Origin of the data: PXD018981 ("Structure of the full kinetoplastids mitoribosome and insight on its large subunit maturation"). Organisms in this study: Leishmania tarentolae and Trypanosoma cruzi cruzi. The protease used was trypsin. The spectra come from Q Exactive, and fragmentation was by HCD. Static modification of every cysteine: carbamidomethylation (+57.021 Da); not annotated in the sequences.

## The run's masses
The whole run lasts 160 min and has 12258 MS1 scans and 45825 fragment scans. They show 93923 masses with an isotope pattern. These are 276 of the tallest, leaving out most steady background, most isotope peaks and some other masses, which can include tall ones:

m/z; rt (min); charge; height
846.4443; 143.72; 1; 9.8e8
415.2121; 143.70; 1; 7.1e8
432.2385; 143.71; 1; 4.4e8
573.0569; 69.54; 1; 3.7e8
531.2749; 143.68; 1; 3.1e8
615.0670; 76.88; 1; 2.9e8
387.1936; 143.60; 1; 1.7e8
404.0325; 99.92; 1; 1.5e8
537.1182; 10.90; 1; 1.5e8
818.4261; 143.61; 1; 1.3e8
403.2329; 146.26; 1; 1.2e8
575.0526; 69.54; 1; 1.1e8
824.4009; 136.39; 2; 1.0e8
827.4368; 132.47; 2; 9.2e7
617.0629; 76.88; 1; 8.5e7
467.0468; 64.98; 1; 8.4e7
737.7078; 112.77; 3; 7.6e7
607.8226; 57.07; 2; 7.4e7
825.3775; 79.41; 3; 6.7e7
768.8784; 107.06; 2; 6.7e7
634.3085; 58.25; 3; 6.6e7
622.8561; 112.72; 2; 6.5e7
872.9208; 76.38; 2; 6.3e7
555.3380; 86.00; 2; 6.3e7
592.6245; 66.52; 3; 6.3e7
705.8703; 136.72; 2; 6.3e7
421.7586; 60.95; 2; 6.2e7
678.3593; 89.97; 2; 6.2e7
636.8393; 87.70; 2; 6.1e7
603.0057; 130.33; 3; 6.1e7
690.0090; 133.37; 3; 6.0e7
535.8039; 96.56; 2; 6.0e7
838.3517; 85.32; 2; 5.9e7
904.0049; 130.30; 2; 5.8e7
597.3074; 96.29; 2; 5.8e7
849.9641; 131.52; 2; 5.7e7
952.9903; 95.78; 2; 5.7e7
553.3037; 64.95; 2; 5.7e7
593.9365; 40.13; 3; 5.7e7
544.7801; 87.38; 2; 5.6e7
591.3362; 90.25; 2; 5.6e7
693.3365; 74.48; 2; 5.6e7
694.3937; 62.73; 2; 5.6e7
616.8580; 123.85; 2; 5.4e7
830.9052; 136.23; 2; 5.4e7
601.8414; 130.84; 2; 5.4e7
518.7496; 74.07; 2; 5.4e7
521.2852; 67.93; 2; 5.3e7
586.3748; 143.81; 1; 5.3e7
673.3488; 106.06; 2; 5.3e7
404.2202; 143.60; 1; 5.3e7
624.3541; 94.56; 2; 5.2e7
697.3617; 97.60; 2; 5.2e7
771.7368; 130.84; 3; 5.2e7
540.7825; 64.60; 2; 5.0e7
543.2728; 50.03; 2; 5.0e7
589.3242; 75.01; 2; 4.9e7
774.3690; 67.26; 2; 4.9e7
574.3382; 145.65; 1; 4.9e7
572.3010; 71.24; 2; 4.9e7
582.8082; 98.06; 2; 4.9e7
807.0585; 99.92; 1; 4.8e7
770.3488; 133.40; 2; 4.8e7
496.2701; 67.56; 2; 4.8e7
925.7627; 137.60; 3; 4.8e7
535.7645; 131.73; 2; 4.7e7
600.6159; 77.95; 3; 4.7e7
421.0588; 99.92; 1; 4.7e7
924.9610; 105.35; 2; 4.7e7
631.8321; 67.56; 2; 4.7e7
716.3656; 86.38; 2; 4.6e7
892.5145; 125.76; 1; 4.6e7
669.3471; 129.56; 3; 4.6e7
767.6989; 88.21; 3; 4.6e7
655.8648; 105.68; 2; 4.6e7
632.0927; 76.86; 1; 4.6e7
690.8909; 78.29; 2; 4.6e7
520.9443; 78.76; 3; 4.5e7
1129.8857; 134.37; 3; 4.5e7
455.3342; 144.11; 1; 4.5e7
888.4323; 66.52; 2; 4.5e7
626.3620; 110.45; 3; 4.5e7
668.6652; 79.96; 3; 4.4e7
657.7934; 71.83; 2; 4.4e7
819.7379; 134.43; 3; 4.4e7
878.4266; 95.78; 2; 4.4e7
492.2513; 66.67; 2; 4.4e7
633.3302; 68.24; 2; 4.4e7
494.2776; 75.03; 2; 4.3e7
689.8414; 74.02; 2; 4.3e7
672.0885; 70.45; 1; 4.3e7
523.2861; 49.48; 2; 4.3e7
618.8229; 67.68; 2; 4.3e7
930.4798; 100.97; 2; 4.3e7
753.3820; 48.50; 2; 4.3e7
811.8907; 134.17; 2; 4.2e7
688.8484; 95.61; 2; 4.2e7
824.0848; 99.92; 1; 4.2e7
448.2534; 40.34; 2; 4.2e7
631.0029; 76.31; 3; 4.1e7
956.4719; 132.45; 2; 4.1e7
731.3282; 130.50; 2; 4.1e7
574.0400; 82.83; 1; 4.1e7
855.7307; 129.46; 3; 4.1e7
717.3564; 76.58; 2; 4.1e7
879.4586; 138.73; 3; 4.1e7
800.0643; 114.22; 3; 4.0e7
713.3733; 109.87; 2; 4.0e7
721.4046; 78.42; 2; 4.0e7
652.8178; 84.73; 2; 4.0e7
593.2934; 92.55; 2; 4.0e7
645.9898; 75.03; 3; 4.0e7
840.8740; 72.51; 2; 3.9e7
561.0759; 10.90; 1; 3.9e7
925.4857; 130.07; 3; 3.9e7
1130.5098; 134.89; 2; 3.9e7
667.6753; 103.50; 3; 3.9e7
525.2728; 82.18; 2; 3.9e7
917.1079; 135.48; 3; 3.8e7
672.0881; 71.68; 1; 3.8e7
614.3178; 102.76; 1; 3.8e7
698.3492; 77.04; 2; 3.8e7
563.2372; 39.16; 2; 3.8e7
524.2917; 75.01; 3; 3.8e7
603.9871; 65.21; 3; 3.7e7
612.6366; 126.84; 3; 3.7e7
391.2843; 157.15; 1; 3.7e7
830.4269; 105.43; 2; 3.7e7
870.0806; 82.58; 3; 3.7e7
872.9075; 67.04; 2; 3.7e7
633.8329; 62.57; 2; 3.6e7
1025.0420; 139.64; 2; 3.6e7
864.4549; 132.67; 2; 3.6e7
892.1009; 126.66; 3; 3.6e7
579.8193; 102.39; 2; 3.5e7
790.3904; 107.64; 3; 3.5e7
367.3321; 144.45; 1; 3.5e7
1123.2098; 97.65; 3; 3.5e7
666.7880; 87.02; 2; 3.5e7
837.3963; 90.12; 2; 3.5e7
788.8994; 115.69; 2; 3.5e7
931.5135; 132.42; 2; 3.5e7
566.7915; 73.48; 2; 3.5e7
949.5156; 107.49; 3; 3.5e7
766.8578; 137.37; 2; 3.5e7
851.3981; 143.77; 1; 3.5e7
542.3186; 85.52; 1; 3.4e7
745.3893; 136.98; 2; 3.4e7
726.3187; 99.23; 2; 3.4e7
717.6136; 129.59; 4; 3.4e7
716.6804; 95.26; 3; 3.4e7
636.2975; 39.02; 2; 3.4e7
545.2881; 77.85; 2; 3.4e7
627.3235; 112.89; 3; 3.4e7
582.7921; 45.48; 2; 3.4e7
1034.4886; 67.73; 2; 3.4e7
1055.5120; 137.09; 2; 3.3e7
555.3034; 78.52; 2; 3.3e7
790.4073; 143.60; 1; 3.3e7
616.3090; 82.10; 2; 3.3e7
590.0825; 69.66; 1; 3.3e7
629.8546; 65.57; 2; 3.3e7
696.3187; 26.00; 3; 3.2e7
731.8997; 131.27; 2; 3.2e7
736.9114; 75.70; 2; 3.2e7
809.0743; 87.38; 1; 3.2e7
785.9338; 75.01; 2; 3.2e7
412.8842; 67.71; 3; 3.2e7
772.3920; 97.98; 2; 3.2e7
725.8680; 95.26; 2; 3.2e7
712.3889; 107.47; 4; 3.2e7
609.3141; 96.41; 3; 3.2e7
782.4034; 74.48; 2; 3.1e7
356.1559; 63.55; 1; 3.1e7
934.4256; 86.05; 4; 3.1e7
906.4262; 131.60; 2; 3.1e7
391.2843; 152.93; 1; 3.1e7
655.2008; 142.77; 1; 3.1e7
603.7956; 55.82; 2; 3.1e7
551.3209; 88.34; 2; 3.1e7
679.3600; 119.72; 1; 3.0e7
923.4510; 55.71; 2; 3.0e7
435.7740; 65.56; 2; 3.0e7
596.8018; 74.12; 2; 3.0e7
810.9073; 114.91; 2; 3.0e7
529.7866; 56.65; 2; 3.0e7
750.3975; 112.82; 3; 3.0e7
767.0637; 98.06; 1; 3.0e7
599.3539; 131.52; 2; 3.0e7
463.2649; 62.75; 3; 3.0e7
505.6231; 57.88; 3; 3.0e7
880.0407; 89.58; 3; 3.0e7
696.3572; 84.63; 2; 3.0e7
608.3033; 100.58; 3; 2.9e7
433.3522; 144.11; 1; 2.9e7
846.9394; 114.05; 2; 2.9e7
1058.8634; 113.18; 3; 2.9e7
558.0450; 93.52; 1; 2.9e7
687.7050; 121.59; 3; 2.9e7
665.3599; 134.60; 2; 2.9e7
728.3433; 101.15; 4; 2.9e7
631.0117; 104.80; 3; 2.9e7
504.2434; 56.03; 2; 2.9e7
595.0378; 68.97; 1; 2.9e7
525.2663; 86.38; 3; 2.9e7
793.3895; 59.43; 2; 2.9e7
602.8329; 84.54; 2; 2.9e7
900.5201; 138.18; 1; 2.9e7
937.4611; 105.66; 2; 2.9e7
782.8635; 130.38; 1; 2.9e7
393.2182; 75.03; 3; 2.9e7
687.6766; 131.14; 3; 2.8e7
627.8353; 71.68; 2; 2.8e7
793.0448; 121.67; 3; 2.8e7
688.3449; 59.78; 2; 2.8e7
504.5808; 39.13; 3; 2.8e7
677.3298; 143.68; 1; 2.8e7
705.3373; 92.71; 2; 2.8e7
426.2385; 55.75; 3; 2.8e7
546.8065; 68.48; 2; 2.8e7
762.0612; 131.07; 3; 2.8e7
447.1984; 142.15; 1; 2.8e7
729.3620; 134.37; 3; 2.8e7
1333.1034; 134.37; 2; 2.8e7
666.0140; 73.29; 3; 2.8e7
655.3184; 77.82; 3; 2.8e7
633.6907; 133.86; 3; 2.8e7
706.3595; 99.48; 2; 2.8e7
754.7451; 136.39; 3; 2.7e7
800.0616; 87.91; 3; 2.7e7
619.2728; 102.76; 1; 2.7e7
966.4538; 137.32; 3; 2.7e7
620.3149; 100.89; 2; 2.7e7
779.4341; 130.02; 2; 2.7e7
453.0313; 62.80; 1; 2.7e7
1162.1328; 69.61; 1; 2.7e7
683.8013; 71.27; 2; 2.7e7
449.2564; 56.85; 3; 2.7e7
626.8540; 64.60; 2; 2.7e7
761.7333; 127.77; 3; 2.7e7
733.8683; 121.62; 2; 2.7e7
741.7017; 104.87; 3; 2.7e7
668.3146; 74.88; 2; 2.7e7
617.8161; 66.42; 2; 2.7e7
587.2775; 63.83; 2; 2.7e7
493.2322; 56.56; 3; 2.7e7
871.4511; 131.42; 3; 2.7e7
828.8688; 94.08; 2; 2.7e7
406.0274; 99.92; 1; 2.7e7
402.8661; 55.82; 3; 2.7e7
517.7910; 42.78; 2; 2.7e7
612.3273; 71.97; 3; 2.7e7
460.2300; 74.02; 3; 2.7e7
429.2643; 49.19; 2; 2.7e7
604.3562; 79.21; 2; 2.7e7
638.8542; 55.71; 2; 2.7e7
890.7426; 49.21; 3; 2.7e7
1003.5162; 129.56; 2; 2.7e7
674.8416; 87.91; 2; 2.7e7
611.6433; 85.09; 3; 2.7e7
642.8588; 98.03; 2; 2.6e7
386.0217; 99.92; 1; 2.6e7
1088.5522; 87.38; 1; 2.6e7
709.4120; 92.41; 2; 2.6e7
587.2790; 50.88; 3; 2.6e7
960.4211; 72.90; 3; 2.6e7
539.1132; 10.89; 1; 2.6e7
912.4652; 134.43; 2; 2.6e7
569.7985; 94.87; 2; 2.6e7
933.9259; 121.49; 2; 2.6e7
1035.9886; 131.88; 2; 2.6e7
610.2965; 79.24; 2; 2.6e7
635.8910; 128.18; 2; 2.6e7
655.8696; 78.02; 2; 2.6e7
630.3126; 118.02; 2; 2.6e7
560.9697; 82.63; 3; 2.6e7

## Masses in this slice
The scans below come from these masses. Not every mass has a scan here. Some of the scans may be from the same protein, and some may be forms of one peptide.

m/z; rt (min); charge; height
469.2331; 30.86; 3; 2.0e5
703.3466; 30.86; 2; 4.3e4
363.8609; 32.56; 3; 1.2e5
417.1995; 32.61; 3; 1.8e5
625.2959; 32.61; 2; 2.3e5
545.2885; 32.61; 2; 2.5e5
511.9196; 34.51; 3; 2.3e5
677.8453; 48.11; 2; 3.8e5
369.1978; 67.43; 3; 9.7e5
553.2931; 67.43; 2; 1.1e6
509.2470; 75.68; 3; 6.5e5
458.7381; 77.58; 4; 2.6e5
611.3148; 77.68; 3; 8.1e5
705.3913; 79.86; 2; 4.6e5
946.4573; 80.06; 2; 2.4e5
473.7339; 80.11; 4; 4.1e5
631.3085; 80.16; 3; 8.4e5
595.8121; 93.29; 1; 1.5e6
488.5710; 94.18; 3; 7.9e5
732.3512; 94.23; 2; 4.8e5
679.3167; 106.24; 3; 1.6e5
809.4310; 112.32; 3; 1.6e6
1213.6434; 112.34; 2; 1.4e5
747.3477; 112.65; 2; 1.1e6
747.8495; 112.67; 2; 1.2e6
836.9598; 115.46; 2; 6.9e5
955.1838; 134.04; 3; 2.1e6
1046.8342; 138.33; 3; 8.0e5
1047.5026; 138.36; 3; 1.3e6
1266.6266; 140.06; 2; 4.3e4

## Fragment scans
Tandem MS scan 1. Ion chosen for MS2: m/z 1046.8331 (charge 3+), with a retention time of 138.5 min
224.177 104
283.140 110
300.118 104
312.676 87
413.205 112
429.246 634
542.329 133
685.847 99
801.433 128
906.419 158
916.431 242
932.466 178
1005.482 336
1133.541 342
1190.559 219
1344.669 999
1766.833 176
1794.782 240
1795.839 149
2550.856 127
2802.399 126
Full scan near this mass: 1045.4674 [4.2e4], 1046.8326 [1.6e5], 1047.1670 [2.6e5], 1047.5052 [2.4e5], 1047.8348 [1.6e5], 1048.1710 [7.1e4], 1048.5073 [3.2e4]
Annotation:
429.246	y4+
542.329	y5+
801.433	y7+
932.466	y8+
1344.669	y12+
906.419	b7+
1005.482	b8+
1133.541	b9+
1190.559	b10+
283.140	internal QGP
300.118	internal PSD
413.205	internal IPSD
Hits:
  YDGDRWLVQGPCSFIPSDLMCVIPNAK, probability 90%
Source protein: Major vault protein (LtaPh_3618500, A0A640KVT9)

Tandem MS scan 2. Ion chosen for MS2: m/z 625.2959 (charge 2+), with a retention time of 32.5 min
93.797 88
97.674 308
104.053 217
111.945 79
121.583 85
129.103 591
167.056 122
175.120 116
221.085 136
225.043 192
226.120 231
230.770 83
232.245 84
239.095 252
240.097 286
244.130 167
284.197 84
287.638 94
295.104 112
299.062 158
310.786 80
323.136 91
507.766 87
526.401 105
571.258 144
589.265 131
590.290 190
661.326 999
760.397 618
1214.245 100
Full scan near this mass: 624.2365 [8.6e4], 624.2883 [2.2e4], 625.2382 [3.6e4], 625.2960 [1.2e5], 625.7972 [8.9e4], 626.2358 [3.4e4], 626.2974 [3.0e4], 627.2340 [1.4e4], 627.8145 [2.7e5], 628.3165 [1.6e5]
Annotation:
175.120	y1+
590.290	y5+
661.326	y6+
760.397	y7+
589.265	b5+
571.258	b5-H2O+
244.130	internal DK
104.053	immonium M
Hits:
  MDDKVASEAQR, probability 90%
Source protein: Major vault protein (LtaPh_3618500, A0A640KVT9)

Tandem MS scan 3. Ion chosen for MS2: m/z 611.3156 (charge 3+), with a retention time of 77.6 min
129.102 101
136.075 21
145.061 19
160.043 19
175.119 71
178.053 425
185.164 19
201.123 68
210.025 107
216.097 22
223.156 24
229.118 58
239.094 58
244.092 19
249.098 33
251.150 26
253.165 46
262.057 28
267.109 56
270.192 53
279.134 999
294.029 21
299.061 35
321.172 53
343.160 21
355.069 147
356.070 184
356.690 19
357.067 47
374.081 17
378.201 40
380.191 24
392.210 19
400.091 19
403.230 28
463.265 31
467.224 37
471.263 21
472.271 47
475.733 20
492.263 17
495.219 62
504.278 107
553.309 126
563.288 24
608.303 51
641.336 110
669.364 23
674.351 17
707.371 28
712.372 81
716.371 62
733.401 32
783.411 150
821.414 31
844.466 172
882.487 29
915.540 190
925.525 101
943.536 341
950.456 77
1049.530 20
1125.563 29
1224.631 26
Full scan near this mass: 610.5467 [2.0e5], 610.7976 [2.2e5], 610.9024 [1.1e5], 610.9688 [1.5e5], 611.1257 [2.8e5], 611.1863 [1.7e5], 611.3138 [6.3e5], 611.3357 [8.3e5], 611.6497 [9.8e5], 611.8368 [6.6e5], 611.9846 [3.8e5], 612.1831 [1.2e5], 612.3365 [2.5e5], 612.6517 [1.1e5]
Annotation:
175.119	y1+
403.230	y3+
504.278	y4+
641.336	y5+
321.172	y5++
712.372	y6+
356.690	y6++
783.411	y7+
392.210	y7++
882.487	y8+
1125.563	y10+
563.288	y10++
1224.631	y11+
669.364	y12++
492.263	y13+++
229.118	b2+
495.219	b4+
608.303	b5+
707.371	b6+
821.414	b7+
950.456	b8+
475.733	b8++
1049.530	b9+
467.224	b8-NH3++
201.123	a2+
343.160	internal VNE
380.191	internal EHI
Hits:
  VEEHIVNEVAAHTVER, probability 99%
Source protein: Major vault protein (LtaPh_3618500, A0A640KVT9)

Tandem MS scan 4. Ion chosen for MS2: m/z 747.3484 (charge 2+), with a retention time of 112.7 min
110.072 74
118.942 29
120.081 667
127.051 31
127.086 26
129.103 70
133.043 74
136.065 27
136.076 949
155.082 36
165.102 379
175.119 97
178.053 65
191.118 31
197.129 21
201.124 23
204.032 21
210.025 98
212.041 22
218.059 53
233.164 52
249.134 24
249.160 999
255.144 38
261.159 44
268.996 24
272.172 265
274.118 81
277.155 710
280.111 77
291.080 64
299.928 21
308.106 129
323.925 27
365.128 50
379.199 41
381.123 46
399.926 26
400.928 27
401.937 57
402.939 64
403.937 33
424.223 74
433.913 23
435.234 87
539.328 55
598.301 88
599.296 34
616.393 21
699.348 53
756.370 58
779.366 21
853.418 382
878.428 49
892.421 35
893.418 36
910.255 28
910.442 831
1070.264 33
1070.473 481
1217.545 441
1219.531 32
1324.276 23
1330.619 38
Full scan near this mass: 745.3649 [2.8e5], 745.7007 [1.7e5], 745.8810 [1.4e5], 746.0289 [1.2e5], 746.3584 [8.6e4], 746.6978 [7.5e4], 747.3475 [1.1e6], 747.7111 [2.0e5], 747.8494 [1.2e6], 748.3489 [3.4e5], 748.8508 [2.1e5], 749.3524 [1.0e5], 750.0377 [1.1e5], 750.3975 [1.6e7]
Annotation:
175.119	y1+
272.172	y2+
435.234	y3+
598.301	y4+
699.348	y5+
756.370	y6+
853.418	y7+
910.442	y8+
1070.473	y9+
1217.545	y10+
1330.619	y11+
277.155	b2+
424.223	b3+
255.144	y2-NH3+
892.421	y8-H2O+
893.418	y8-NH3+
249.160	a2+
127.086	internal GP-CO
155.082	internal GP
218.059	internal CG
233.164	internal LF-CO
261.159	internal LF
280.111	internal FC-CO
308.106	internal FC
365.128	internal FCG
120.081	immonium F
133.043	immonium C(cam)
136.076	immonium Y
Hits:
  YLFCGPGTYYPR, probability 99%
Source protein: Major vault protein (LtaPh_3618500, A0A640KVT9)

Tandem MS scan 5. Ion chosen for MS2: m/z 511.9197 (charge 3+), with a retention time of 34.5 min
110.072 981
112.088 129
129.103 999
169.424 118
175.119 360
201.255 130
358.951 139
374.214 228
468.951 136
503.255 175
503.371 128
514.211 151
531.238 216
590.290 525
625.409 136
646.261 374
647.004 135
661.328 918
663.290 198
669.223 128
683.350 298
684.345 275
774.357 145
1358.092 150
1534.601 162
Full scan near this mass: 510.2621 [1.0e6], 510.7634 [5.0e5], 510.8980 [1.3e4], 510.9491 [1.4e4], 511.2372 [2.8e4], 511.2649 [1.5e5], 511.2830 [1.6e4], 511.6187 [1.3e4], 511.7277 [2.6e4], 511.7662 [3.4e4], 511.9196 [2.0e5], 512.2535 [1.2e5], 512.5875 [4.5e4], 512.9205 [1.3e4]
Relative to scan 2, the neutral mass is about 284.16 Da heavier. Recurring here: that scan's y1+, y5+ and y6+.
Annotation:
175.119	y1+
374.214	y3+
503.255	y4+
590.290	y5+
661.328	y6+
531.238	b4+
646.261	b5+
774.357	b6+
514.211	b4-NH3+
112.088	immonium R-NH3
Hits:
  QRMDDKVASEAQR, probability 99%
Source protein: Major vault protein (LtaPh_3618500, A0A640KVT9)

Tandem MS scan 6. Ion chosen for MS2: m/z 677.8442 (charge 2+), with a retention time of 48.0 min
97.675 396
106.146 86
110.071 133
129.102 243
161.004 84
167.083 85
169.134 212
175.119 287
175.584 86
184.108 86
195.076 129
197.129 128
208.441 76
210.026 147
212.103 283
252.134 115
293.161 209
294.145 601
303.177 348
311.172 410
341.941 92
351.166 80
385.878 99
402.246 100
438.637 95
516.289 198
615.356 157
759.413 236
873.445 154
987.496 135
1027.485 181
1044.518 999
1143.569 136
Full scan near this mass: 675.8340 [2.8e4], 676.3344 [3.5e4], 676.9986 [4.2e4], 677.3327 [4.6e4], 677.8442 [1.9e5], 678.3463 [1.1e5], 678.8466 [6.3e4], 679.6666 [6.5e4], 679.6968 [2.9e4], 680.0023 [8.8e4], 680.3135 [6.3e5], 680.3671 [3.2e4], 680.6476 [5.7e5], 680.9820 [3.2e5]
Annotation:
175.119	y1+
303.177	y3+
402.246	y4+
516.289	y5+
615.356	y6+
759.413	y8+
873.445	y9+
987.496	y10+
1044.518	y11+
212.103	b2+
311.172	b3+
1027.485	y11-NH3+
195.076	b2-NH3+
293.161	b3-H2O+
294.145	b3-NH3+
351.166	b4-NH3+
184.108	a2+
169.134	internal PV-CO
197.129	internal PV
Hits:
  NPVGNNGSVNVGAR, probability 99%
Source protein: Major vault protein (LtaPh_3618500, A0A640KVT9)

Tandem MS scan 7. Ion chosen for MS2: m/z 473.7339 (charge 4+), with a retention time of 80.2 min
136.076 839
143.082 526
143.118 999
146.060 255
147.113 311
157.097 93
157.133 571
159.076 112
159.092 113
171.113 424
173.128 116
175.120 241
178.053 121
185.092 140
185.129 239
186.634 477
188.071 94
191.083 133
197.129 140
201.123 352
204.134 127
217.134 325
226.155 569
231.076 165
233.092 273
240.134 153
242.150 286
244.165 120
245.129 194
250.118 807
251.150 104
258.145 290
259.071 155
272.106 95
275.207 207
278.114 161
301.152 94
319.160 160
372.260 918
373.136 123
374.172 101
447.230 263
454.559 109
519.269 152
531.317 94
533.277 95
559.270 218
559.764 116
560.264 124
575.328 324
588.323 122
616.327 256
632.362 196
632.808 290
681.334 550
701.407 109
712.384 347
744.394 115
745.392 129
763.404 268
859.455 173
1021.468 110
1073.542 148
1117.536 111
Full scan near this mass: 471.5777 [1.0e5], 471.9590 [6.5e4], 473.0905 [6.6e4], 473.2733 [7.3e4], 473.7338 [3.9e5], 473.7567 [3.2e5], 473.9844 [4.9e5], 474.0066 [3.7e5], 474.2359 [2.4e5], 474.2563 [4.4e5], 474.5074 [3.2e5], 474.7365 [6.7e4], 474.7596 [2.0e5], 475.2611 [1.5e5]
Annotation:
175.120	y1+
447.230	y4+
575.328	y5+
712.384	y6+
859.455	y7+
1117.536	y9+
559.270	y9++
632.808	y10++
681.334	y11++
454.559	y11+++
143.082	b2+
242.150	b3+
240.134	internal VAS-H2O
258.145	internal VAS
374.172	internal PFE
Hits:
  AAVASMPFEEFHKNSAR, probability 99%
Source protein: Major vault protein (LtaPh_3618500, A0A640KVT9)

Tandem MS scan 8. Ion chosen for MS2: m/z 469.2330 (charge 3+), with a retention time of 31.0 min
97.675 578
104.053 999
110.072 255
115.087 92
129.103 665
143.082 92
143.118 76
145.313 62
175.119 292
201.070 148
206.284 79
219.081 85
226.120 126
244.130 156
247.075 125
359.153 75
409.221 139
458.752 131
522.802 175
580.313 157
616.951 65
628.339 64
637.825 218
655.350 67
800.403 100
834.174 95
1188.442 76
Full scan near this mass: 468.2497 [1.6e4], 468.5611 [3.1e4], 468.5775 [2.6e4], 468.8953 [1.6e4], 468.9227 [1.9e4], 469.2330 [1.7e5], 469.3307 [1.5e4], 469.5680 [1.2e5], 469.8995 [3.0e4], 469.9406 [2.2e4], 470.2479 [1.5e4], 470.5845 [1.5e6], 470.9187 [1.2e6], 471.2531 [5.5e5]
Annotation:
175.119	y1+
409.221	y7++
458.752	y8++
522.802	y9++
580.313	y10++
637.825	y11++
247.075	b2+
800.403	y7-NH3+
219.081	a2+
244.130	internal DK
104.053	immonium M
Hits:
  MDDKVASEAQRR, probability 99%
Source protein: Major vault protein (LtaPh_3618500, A0A640KVT9)

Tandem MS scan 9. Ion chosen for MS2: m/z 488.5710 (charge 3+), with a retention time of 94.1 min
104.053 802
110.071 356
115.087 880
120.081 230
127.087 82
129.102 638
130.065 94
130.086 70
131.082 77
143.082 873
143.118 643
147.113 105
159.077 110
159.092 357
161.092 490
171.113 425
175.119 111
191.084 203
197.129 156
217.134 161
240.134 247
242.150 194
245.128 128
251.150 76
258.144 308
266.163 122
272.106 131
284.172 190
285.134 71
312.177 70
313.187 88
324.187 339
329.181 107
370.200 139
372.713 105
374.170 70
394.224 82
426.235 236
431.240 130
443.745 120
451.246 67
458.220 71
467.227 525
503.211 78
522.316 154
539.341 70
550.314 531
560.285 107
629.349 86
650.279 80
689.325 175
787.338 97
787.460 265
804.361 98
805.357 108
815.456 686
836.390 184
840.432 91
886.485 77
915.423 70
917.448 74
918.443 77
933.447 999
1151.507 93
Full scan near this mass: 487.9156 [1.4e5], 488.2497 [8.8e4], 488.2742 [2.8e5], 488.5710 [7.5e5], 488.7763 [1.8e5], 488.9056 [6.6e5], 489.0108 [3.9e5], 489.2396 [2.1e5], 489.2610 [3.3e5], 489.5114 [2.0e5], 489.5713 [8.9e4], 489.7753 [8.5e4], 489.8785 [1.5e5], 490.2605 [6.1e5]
Against scan 7, the neutral mass is about 428.22 Da lighter. Recurring here: that scan's b2+ and b3+. Shifted by that mass, divided by the ion's charge: scan 7's y5+ to 147.113 (y1+ here), y6+ to 284.172 (y2+ here), y7+ to 431.240 (y3+ here), y9+ to 689.325 (y5+ here), y11++ to 467.227 (y7++ here).
Annotation:
147.113	y1+
284.172	y2+
431.240	y3+
560.285	y4+
689.325	y5+
836.390	y6+
933.447	y7+
467.227	y7++
143.082	b2+
242.150	b3+
313.187	b4+
129.102	y1-H2O+
130.086	y1-NH3+
266.163	y2-H2O+
458.220	y7-H2O++
115.087	a2+
131.082	internal AS-CO
143.118	internal AV-CO
159.077	internal AS
171.113	internal AV
217.134	internal PF-CO
240.134	internal VAS-H2O
245.128	internal PF
258.144	internal VAS
285.134	internal FH
329.181	internal AVAS
374.170	internal PFE
503.211	internal PFEE
650.279	internal PFEEF
787.338	internal PFEEFH
104.053	immonium M
110.071	immonium H
120.081	immonium F
Hits:
  AAVASMPFEEFHK, probability 99%
Source protein: Major vault protein (LtaPh_3618500, A0A640KVT9)

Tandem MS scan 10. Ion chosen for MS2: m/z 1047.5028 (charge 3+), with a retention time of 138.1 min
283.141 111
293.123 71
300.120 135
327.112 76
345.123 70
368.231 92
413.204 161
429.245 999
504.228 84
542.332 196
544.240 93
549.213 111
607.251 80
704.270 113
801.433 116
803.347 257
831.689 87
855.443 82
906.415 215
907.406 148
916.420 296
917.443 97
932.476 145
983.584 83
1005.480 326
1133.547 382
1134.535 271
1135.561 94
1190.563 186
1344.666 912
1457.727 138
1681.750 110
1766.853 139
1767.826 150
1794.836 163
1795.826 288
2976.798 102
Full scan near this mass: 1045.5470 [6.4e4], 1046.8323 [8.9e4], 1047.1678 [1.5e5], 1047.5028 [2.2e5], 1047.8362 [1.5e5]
Annotation:
429.245	y4+
542.332	y5+
801.433	y7+
932.476	y8+
1344.666	y12+
607.251	b5+
906.415	b7+
1005.480	b8+
1133.547	b9+
1190.563	b10+
1681.750	b14+
1794.836	b15+
917.443	y16-H2O++
283.141	internal QGP
300.120	internal PSD
327.112	internal PCS-H2O
345.123	internal PCS
413.204	internal IPSD
1795.826	b15+ 13C
Hits:
  YDGDRWLVQGPCSFIPSDLMCVIPNAK with an M+2 precursor, probability 90%
Source protein: Major vault protein (LtaPh_3618500, A0A640KVT9)

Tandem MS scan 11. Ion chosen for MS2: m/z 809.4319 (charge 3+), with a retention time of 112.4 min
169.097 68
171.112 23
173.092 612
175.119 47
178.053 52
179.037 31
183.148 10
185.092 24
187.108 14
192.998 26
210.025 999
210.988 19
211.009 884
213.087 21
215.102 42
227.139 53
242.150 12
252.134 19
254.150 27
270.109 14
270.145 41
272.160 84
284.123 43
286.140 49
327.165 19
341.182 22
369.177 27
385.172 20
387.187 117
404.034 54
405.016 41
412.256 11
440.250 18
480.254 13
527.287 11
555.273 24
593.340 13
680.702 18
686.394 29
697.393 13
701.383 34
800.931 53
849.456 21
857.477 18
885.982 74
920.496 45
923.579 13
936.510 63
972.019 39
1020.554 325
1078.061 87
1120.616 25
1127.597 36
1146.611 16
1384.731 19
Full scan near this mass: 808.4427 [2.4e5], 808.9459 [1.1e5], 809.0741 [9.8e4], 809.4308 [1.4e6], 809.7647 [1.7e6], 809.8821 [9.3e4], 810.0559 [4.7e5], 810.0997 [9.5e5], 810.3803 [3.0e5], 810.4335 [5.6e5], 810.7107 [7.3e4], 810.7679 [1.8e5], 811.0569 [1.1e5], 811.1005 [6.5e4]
Annotation:
175.119	y1+
686.394	y6+
849.456	y7+
920.496	y8+
701.383	y12++
800.931	y14++
857.477	y15++
885.982	y16++
936.510	y17++
972.019	y18++
1020.554	y19++
1078.061	y20++
1127.597	y21++
173.092	b2+
272.160	b3+
387.187	b4+
555.273	b6+
1384.731	y12-NH3+
254.150	b3-H2O+
369.177	b4-H2O+
242.150	internal GIA
252.134	internal PAT-H2O
270.145	internal PAT
284.123	internal DPA
286.140	internal AVD
327.165	internal PATG
385.172	internal DPAT
440.250	internal PATGI
Hits:
  TAVDPATGIAQPIRDAYGQVQVR, probability 99%
Source protein: Major vault protein (LtaPh_3618500, A0A640KVT9)

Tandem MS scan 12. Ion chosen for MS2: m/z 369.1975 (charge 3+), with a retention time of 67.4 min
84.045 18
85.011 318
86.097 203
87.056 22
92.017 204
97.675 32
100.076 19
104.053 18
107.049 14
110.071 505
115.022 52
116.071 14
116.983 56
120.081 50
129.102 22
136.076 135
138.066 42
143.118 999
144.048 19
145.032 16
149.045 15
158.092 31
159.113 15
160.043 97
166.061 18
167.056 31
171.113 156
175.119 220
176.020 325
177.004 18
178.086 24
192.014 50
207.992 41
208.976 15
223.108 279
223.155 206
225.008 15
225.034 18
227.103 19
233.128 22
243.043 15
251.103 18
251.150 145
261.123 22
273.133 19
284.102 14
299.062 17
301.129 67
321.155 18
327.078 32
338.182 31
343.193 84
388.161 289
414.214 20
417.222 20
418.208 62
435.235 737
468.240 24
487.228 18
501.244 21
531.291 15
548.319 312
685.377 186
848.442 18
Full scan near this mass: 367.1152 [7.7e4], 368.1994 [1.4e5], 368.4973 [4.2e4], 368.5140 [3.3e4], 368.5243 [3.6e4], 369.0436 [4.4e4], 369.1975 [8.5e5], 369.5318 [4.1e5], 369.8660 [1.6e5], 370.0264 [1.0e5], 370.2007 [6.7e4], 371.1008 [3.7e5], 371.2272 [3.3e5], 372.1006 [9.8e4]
Annotation:
175.119	y1+
338.182	y2+
435.235	y3+
548.319	y4+
685.377	y5+
343.193	y5++
848.442	y6+
468.240	y7++
171.113	b2+
158.092	y1-NH3+
321.155	y2-NH3+
417.222	y3-H2O+
418.208	y3-NH3+
531.291	y4-NH3+
143.118	a2+
223.108	internal SY-CO
223.155	internal HI-CO
233.128	internal PY-CO
251.103	internal SY
251.150	internal HI
261.123	internal PY
273.133	internal YH-CO
301.129	internal YH
388.161	internal SYH
414.214	internal YHI
487.228	internal VSYH
501.244	internal SYHI
86.097	immonium L/I
110.071	immonium H
136.076	immonium Y
Hits:
  AVSYHIPYR, probability 99%
Source protein: Major vault protein (LtaPh_3618500, A0A640KVT9)

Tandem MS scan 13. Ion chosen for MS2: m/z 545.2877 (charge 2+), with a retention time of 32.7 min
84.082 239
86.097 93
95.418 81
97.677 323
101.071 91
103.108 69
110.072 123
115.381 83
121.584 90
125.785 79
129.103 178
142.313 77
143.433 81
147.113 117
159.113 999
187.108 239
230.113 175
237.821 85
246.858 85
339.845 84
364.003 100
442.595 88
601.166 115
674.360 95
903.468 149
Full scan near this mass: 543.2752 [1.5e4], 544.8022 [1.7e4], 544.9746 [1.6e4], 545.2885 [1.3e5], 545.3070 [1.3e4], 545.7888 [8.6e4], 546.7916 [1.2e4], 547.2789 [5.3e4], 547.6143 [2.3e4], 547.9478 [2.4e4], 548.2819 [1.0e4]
Annotation:
147.113	y1+
674.360	y5+
903.468	y7+
187.108	b2+
129.103	y1-H2O+
159.113	a2+
230.113	internal TQ
84.082	immonium K-NH3
86.097	immonium L/I
101.071	immonium Q
110.072	immonium H
Hits:
  SVTQLHNYK, probability 90%
Source protein: Major vault protein (LtaPh_3618500, A0A640KVT9)

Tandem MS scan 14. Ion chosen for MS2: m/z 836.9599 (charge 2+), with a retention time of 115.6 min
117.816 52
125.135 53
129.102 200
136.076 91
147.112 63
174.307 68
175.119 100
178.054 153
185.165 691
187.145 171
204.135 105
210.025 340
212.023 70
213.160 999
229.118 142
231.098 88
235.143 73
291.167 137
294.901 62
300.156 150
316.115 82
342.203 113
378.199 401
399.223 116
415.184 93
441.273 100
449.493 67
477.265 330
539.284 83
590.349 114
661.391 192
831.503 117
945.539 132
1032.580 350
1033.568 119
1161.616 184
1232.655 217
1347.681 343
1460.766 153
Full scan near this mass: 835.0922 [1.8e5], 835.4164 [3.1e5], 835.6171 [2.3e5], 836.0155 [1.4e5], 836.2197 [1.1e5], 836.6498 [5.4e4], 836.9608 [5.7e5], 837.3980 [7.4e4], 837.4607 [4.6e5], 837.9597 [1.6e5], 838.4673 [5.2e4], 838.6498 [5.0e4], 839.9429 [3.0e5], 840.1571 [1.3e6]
Annotation:
147.112	y1+
204.135	y2+
291.167	y3+
378.199	y4+
477.265	y5+
590.349	y6+
661.391	y7+
831.503	y9+
945.539	y10+
1032.580	y11+
1161.616	y12+
1232.655	y13+
1347.681	y14+
1460.766	y15+
213.160	b2+
441.273	b4+
129.102	y1-H2O+
185.165	a2+
229.118	internal LD
300.156	internal LDA
316.115	internal DAE
342.203	internal LLD
Hits:
  VLLDAESNGLAIVSSGK, probability 99%
Source protein: Major vault protein (LtaPh_3618500, A0A640KVT9)

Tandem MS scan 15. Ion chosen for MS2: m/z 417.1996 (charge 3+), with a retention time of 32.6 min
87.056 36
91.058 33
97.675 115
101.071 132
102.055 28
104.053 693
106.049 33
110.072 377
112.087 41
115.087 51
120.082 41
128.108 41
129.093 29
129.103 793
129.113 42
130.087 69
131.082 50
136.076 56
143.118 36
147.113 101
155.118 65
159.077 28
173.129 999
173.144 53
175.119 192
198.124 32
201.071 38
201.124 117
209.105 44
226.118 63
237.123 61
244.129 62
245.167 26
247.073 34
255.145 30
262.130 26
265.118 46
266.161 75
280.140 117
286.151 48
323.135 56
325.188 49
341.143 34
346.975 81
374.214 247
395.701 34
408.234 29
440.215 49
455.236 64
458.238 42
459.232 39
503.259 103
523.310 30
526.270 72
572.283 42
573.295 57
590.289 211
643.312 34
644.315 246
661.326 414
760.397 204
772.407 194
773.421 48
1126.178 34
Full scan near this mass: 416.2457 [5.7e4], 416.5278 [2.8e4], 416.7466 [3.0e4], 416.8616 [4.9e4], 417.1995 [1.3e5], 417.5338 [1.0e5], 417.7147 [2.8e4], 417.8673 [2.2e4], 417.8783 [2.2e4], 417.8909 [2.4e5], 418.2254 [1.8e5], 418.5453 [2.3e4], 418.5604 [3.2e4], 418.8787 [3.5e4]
The same neutral mass as scan 2, in a different charge state and at about the same time. The peaks in common include that scan's y1+, y5+, y6+ and y7+.
Annotation:
175.119	y1+
374.214	y3+
503.259	y4+
590.289	y5+
661.326	y6+
760.397	y7+
247.073	b2+
286.151	y2-NH3+
572.283	y5-H2O+
643.312	y6-H2O+
101.071	immonium Q
102.055	immonium E
104.053	immonium M
112.087	immonium R-NH3
129.113	immonium R
Hits:
  MDDKVASEAQR, probability 99%
Source protein: Major vault protein (LtaPh_3618500, A0A640KVT9)

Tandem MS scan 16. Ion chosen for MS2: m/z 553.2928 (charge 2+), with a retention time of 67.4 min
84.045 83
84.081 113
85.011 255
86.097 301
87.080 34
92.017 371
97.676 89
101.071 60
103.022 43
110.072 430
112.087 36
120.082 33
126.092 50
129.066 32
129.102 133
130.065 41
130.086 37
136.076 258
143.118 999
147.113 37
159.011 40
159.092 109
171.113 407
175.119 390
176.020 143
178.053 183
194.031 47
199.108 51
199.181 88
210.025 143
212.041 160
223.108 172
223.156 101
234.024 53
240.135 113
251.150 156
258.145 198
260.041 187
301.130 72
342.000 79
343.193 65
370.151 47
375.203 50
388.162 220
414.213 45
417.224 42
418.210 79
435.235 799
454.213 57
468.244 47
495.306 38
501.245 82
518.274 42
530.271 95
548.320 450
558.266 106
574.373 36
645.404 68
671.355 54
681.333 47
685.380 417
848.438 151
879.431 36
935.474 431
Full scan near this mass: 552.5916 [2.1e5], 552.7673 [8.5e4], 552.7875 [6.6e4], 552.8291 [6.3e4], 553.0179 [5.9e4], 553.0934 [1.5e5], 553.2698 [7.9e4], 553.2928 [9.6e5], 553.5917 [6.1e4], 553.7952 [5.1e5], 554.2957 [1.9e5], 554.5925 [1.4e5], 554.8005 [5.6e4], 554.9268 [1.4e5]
Same neutral mass as scan 12, at another charge and at about the same time. Shared peaks include that scan's b2+, y1+, y3+, y4+, y5+, y5++, y6+ and y7++.
Annotation:
175.119	y1+
435.235	y3+
548.320	y4+
685.380	y5+
343.193	y5++
848.438	y6+
935.474	y7+
468.244	y7++
171.113	b2+
258.145	b3+
558.266	b5+
671.355	b6+
417.224	y3-H2O+
418.210	y3-NH3+
240.135	b3-H2O+
143.118	a2+
530.271	a5+
223.156	internal HI-CO
251.150	internal HI
301.130	internal YH
370.151	internal SYH-H2O
388.162	internal SYH
414.213	internal YHI
501.245	internal SYHI
86.097	immonium L/I
110.072	immonium H
112.087	immonium R-NH3
136.076	immonium Y
Hits:
  AVSYHIPYR, probability 99%
Source protein: Major vault protein (LtaPh_3618500, A0A640KVT9)

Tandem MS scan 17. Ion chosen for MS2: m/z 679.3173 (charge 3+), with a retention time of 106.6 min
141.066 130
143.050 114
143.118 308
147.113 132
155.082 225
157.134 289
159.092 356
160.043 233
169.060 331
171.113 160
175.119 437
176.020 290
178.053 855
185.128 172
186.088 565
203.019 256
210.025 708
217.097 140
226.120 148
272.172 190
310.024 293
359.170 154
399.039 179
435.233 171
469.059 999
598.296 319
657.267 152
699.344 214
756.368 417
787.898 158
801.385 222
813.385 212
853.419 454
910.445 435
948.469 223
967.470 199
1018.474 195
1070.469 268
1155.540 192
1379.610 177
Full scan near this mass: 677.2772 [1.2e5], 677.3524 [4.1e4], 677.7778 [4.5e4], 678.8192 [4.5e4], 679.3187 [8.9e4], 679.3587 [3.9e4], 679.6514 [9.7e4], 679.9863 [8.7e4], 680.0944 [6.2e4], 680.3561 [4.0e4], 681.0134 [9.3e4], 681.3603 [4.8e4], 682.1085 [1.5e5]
Against scan 4, this peptide measures about 542.25 Da heavier. The peaks in common include scan 4's y2+, y3+, y4+, y5+, y6+, y7+, y8+ and y9+.
Annotation:
175.119	y1+
272.172	y2+
435.233	y3+
598.296	y4+
699.344	y5+
756.368	y6+
853.419	y7+
910.445	y8+
1070.469	y9+
801.385	b7-H2O+
1018.474	precursor++
Hits:
  EAGERYLFCGPGTYYPR, probability 99%
Source protein: Major vault protein (LtaPh_3618500, A0A640KVT9)

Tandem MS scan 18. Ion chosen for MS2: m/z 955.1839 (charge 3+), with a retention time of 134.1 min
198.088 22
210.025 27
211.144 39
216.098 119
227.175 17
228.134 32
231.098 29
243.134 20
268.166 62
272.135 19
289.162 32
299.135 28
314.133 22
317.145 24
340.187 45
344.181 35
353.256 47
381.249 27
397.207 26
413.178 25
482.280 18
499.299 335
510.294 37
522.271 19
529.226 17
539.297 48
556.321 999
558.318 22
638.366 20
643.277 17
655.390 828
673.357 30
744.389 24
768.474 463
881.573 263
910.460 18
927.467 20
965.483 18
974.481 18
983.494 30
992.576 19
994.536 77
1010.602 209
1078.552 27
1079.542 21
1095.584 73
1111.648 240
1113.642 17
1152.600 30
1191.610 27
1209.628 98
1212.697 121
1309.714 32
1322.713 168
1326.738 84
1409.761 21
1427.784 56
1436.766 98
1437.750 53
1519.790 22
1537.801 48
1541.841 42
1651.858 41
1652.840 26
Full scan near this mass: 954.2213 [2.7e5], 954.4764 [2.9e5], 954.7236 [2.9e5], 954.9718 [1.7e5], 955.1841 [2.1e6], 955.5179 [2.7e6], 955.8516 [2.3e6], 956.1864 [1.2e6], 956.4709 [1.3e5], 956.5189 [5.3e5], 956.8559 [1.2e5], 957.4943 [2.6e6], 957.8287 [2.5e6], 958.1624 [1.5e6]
Annotation:
289.162	y2+
499.299	y4+
556.321	y5+
655.390	y6+
768.474	y7+
1010.602	y9+
1111.648	y10+
1212.697	y11+
1326.738	y12+
1427.784	y13+
1541.841	y14+
268.166	b3+
381.249	b4+
510.294	b5+
673.357	b6+
744.389	b7+
994.536	b9+
1095.584	b10+
1209.628	b11+
1322.713	b12+
1436.766	b13+
1537.801	b14+
1651.858	b15+
927.467	b17++
272.135	y2-NH3+
539.297	y5-NH3+
638.366	y6-NH3+
1309.714	y12-NH3+
1191.610	b11-H2O+
1519.790	b14-H2O+
353.256	a4+
198.088	internal TN-H2O
211.144	internal PL
216.098	internal TN
227.175	internal LI
228.134	internal NL
231.098	internal TE
243.134	internal LE
299.135	internal TNT-H2O
317.145	internal TNT
340.187	internal PLE
344.181	internal TEL
397.207	internal GPLE
Hits:
  LGPLEYAHLTNLNTNTTELIVGPLNR, probability 99%
Source protein: Major vault protein (LtaPh_3618500, A0A640KVT9)

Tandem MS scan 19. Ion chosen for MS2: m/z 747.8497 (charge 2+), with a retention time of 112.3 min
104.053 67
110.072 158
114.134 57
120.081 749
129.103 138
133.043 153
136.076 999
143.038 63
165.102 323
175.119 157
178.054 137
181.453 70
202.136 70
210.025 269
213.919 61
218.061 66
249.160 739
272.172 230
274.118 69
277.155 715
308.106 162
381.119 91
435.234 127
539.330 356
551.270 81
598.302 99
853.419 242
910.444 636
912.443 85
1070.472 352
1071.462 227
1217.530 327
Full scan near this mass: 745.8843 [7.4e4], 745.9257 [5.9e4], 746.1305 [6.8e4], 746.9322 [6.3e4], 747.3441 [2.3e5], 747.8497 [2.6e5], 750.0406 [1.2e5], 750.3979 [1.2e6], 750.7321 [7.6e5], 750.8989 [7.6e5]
Annotation:
175.119	y1+
272.172	y2+
435.234	y3+
598.302	y4+
853.419	y7+
910.444	y8+
1070.472	y9+
1217.530	y10+
277.155	b2+
249.160	a2+
218.061	internal CG
308.106	internal FC
120.081	immonium F
133.043	immonium C(cam)
136.076	immonium Y
Hits:
  YLFCGPGTYYPR with an M+1 precursor, probability 99%
Source protein: Major vault protein (LtaPh_3618500, A0A640KVT9)

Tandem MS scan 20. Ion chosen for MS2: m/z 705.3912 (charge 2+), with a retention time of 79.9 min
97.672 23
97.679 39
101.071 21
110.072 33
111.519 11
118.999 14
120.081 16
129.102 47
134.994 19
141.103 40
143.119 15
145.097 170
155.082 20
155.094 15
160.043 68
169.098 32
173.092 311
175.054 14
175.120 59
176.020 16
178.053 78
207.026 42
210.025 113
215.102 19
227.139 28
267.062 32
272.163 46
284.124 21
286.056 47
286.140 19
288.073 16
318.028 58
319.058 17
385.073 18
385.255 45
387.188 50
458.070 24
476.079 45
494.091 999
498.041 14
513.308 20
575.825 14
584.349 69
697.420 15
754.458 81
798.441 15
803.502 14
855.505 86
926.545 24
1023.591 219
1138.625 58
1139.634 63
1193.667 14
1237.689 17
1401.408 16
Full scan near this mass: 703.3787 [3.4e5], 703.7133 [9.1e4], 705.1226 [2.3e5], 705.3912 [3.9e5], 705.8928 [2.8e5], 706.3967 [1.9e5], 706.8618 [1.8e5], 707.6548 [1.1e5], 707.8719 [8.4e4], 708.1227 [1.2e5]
Relative to scan 11, this peptide measures about 1016.51 Da lighter. Shared peaks include scan 11's b2+, b3+, b4+ and y1+.
Annotation:
175.120	y1+
385.255	y3+
513.308	y4+
584.349	y5+
754.458	y7+
855.505	y8+
926.545	y9+
1023.591	y10+
1138.625	y11+
1237.689	y12+
173.092	b2+
272.163	b3+
387.188	b4+
155.082	b2-H2O+
145.097	a2+
284.124	internal DPA
286.140	internal AVD
101.071	immonium Q
1139.634	y11+ 13C
Hits:
  TAVDPATGIAQPIR, probability 99%
Source protein: Major vault protein (LtaPh_3618500, A0A640KVT9)

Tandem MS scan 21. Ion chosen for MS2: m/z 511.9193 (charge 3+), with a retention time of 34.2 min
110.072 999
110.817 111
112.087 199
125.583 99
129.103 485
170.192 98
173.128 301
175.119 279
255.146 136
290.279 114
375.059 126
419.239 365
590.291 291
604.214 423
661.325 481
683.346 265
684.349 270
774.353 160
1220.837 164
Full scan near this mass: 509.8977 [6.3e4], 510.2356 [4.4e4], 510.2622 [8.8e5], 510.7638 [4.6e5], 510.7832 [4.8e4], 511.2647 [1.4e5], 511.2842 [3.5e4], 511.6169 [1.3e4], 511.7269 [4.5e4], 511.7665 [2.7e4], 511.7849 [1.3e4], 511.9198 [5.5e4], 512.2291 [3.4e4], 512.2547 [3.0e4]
The same precursor as scan 5 and at about the same time. The peaks in common include scan 5's b6+, y1+, y5+ and y6+.
Annotation:
175.119	y1+
590.291	y5+
661.325	y6+
774.353	b6+
112.087	immonium R-NH3
Hits:
  QRMDDKVASEAQR, probability 90%
Source protein: Major vault protein (LtaPh_3618500, A0A640KVT9)

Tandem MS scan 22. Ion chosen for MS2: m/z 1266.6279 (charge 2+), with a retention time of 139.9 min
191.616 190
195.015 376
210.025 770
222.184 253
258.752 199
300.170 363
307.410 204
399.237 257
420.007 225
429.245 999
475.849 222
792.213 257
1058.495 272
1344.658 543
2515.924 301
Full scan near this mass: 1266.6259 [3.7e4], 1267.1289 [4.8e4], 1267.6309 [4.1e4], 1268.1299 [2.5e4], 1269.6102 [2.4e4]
Relative to scan 1, the neutral mass is about 606.24 Da lighter. Recurring here: that scan's y4+ and y12+. Moved by the same mass: scan 1's b8+ to 399.237 (b3+ here).
Annotation:
429.245	y4+
1344.658	y12+
300.170	b2+
399.237	b3+
1058.495	b9-NH3+
Hits:
  WLVQGPCSFIPSDLMCVIPNAK, probability 60%
  other, probability 40%
Source protein: Major vault protein (LtaPh_3618500, A0A640KVT9), if the peptide is right

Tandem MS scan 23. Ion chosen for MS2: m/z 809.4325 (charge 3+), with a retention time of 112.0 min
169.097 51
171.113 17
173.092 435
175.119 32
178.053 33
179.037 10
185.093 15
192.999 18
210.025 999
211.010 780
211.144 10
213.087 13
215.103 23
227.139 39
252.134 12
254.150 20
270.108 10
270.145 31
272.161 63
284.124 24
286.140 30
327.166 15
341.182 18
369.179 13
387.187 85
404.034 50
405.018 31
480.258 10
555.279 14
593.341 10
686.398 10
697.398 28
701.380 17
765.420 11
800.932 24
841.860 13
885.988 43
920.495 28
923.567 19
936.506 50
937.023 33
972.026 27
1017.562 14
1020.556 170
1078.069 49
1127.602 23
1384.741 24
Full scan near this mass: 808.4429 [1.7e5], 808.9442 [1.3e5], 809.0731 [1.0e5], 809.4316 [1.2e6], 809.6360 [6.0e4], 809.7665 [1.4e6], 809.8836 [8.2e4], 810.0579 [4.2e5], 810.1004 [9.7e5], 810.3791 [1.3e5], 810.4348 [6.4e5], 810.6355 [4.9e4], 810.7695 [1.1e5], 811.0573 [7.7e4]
The same precursor as scan 11 and at about the same time. Shared peaks include scan 11's y12++, y14++, y16++, y17++, y18++, y19++, y20++ and y21++.
Annotation:
175.119	y1+
686.398	y6+
920.495	y8+
701.380	y12++
765.420	y13++
800.932	y14++
885.988	y16++
936.506	y17++
972.026	y18++
1020.556	y19++
1078.069	y20++
1127.602	y21++
173.092	b2+
272.161	b3+
387.187	b4+
555.279	b6+
1384.741	y12-NH3+
254.150	b3-H2O+
369.179	b4-H2O+
252.134	internal PAT-H2O
270.145	internal PAT
284.124	internal DPA
286.140	internal AVD
327.166	internal PATG
Hits:
  TAVDPATGIAQPIRDAYGQVQVR, probability 99%
Source protein: Major vault protein (LtaPh_3618500, A0A640KVT9)

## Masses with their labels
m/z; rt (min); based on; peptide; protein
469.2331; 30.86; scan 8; MDDKVASEAQRR; Major vault protein (A0A640KVT9)
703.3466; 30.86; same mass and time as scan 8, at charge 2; MDDKVASEAQRR; Major vault protein (A0A640KVT9)
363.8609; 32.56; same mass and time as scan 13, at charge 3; SVTQLHNYK; Major vault protein (A0A640KVT9)
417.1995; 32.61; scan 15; MDDKVASEAQR; Major vault protein (A0A640KVT9)
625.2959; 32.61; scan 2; MDDKVASEAQR; Major vault protein (A0A640KVT9)
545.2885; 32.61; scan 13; SVTQLHNYK; Major vault protein (A0A640KVT9)
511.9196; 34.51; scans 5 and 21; QRMDDKVASEAQR; Major vault protein (A0A640KVT9)
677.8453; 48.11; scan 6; NPVGNNGSVNVGAR; Major vault protein (A0A640KVT9)
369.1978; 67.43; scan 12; AVSYHIPYR; Major vault protein (A0A640KVT9)
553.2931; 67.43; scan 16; AVSYHIPYR; Major vault protein (A0A640KVT9)
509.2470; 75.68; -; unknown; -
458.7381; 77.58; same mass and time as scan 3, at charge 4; VEEHIVNEVAAHTVER; Major vault protein (A0A640KVT9)
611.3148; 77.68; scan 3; VEEHIVNEVAAHTVER; Major vault protein (A0A640KVT9)
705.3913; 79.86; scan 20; TAVDPATGIAQPIR; Major vault protein (A0A640KVT9)
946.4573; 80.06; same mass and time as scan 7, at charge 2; AAVASMPFEEFHKNSAR; Major vault protein (A0A640KVT9)
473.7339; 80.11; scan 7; AAVASMPFEEFHKNSAR; Major vault protein (A0A640KVT9)
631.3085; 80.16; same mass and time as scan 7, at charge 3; AAVASMPFEEFHKNSAR; Major vault protein (A0A640KVT9)
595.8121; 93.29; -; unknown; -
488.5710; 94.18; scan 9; AAVASMPFEEFHK; Major vault protein (A0A640KVT9)
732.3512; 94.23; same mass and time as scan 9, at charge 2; AAVASMPFEEFHK; Major vault protein (A0A640KVT9)
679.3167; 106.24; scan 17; EAGERYLFCGPGTYYPR; Major vault protein (A0A640KVT9)
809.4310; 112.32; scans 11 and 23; TAVDPATGIAQPIRDAYGQVQVR; Major vault protein (A0A640KVT9)
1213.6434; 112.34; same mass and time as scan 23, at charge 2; TAVDPATGIAQPIRDAYGQVQVR; Major vault protein (A0A640KVT9)
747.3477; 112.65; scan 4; YLFCGPGTYYPR; Major vault protein (A0A640KVT9)
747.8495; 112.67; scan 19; YLFCGPGTYYPR with an M+1 precursor; Major vault protein (A0A640KVT9)
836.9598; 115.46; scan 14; VLLDAESNGLAIVSSGK; Major vault protein (A0A640KVT9)
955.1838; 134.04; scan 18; LGPLEYAHLTNLNTNTTELIVGPLNR; Major vault protein (A0A640KVT9)
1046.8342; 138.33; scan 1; YDGDRWLVQGPCSFIPSDLMCVIPNAK; Major vault protein (A0A640KVT9)
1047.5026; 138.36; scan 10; YDGDRWLVQGPCSFIPSDLMCVIPNAK with an M+2 precursor; Major vault protein (A0A640KVT9)
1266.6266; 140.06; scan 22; WLVQGPCSFIPSDLMCVIPNAK (uncertain); Major vault protein (A0A640KVT9), if the peptide is right

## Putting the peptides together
- Scans 1, 2, 3, 4, 5, 6, 7, 8, 9, 10, 11, 12, 13, 14, 15, 16, 17, 18, 19, 20, 21 and 23: 16 peptides of Major vault protein (LtaPh_3618500, A0A640KVT9). These scans cover residues 8-33, 65-87, 149-181, 304-317, 370-396, 481-498, 614-630 and 715-745 of its 889 residues. Scan 22 may belong here too.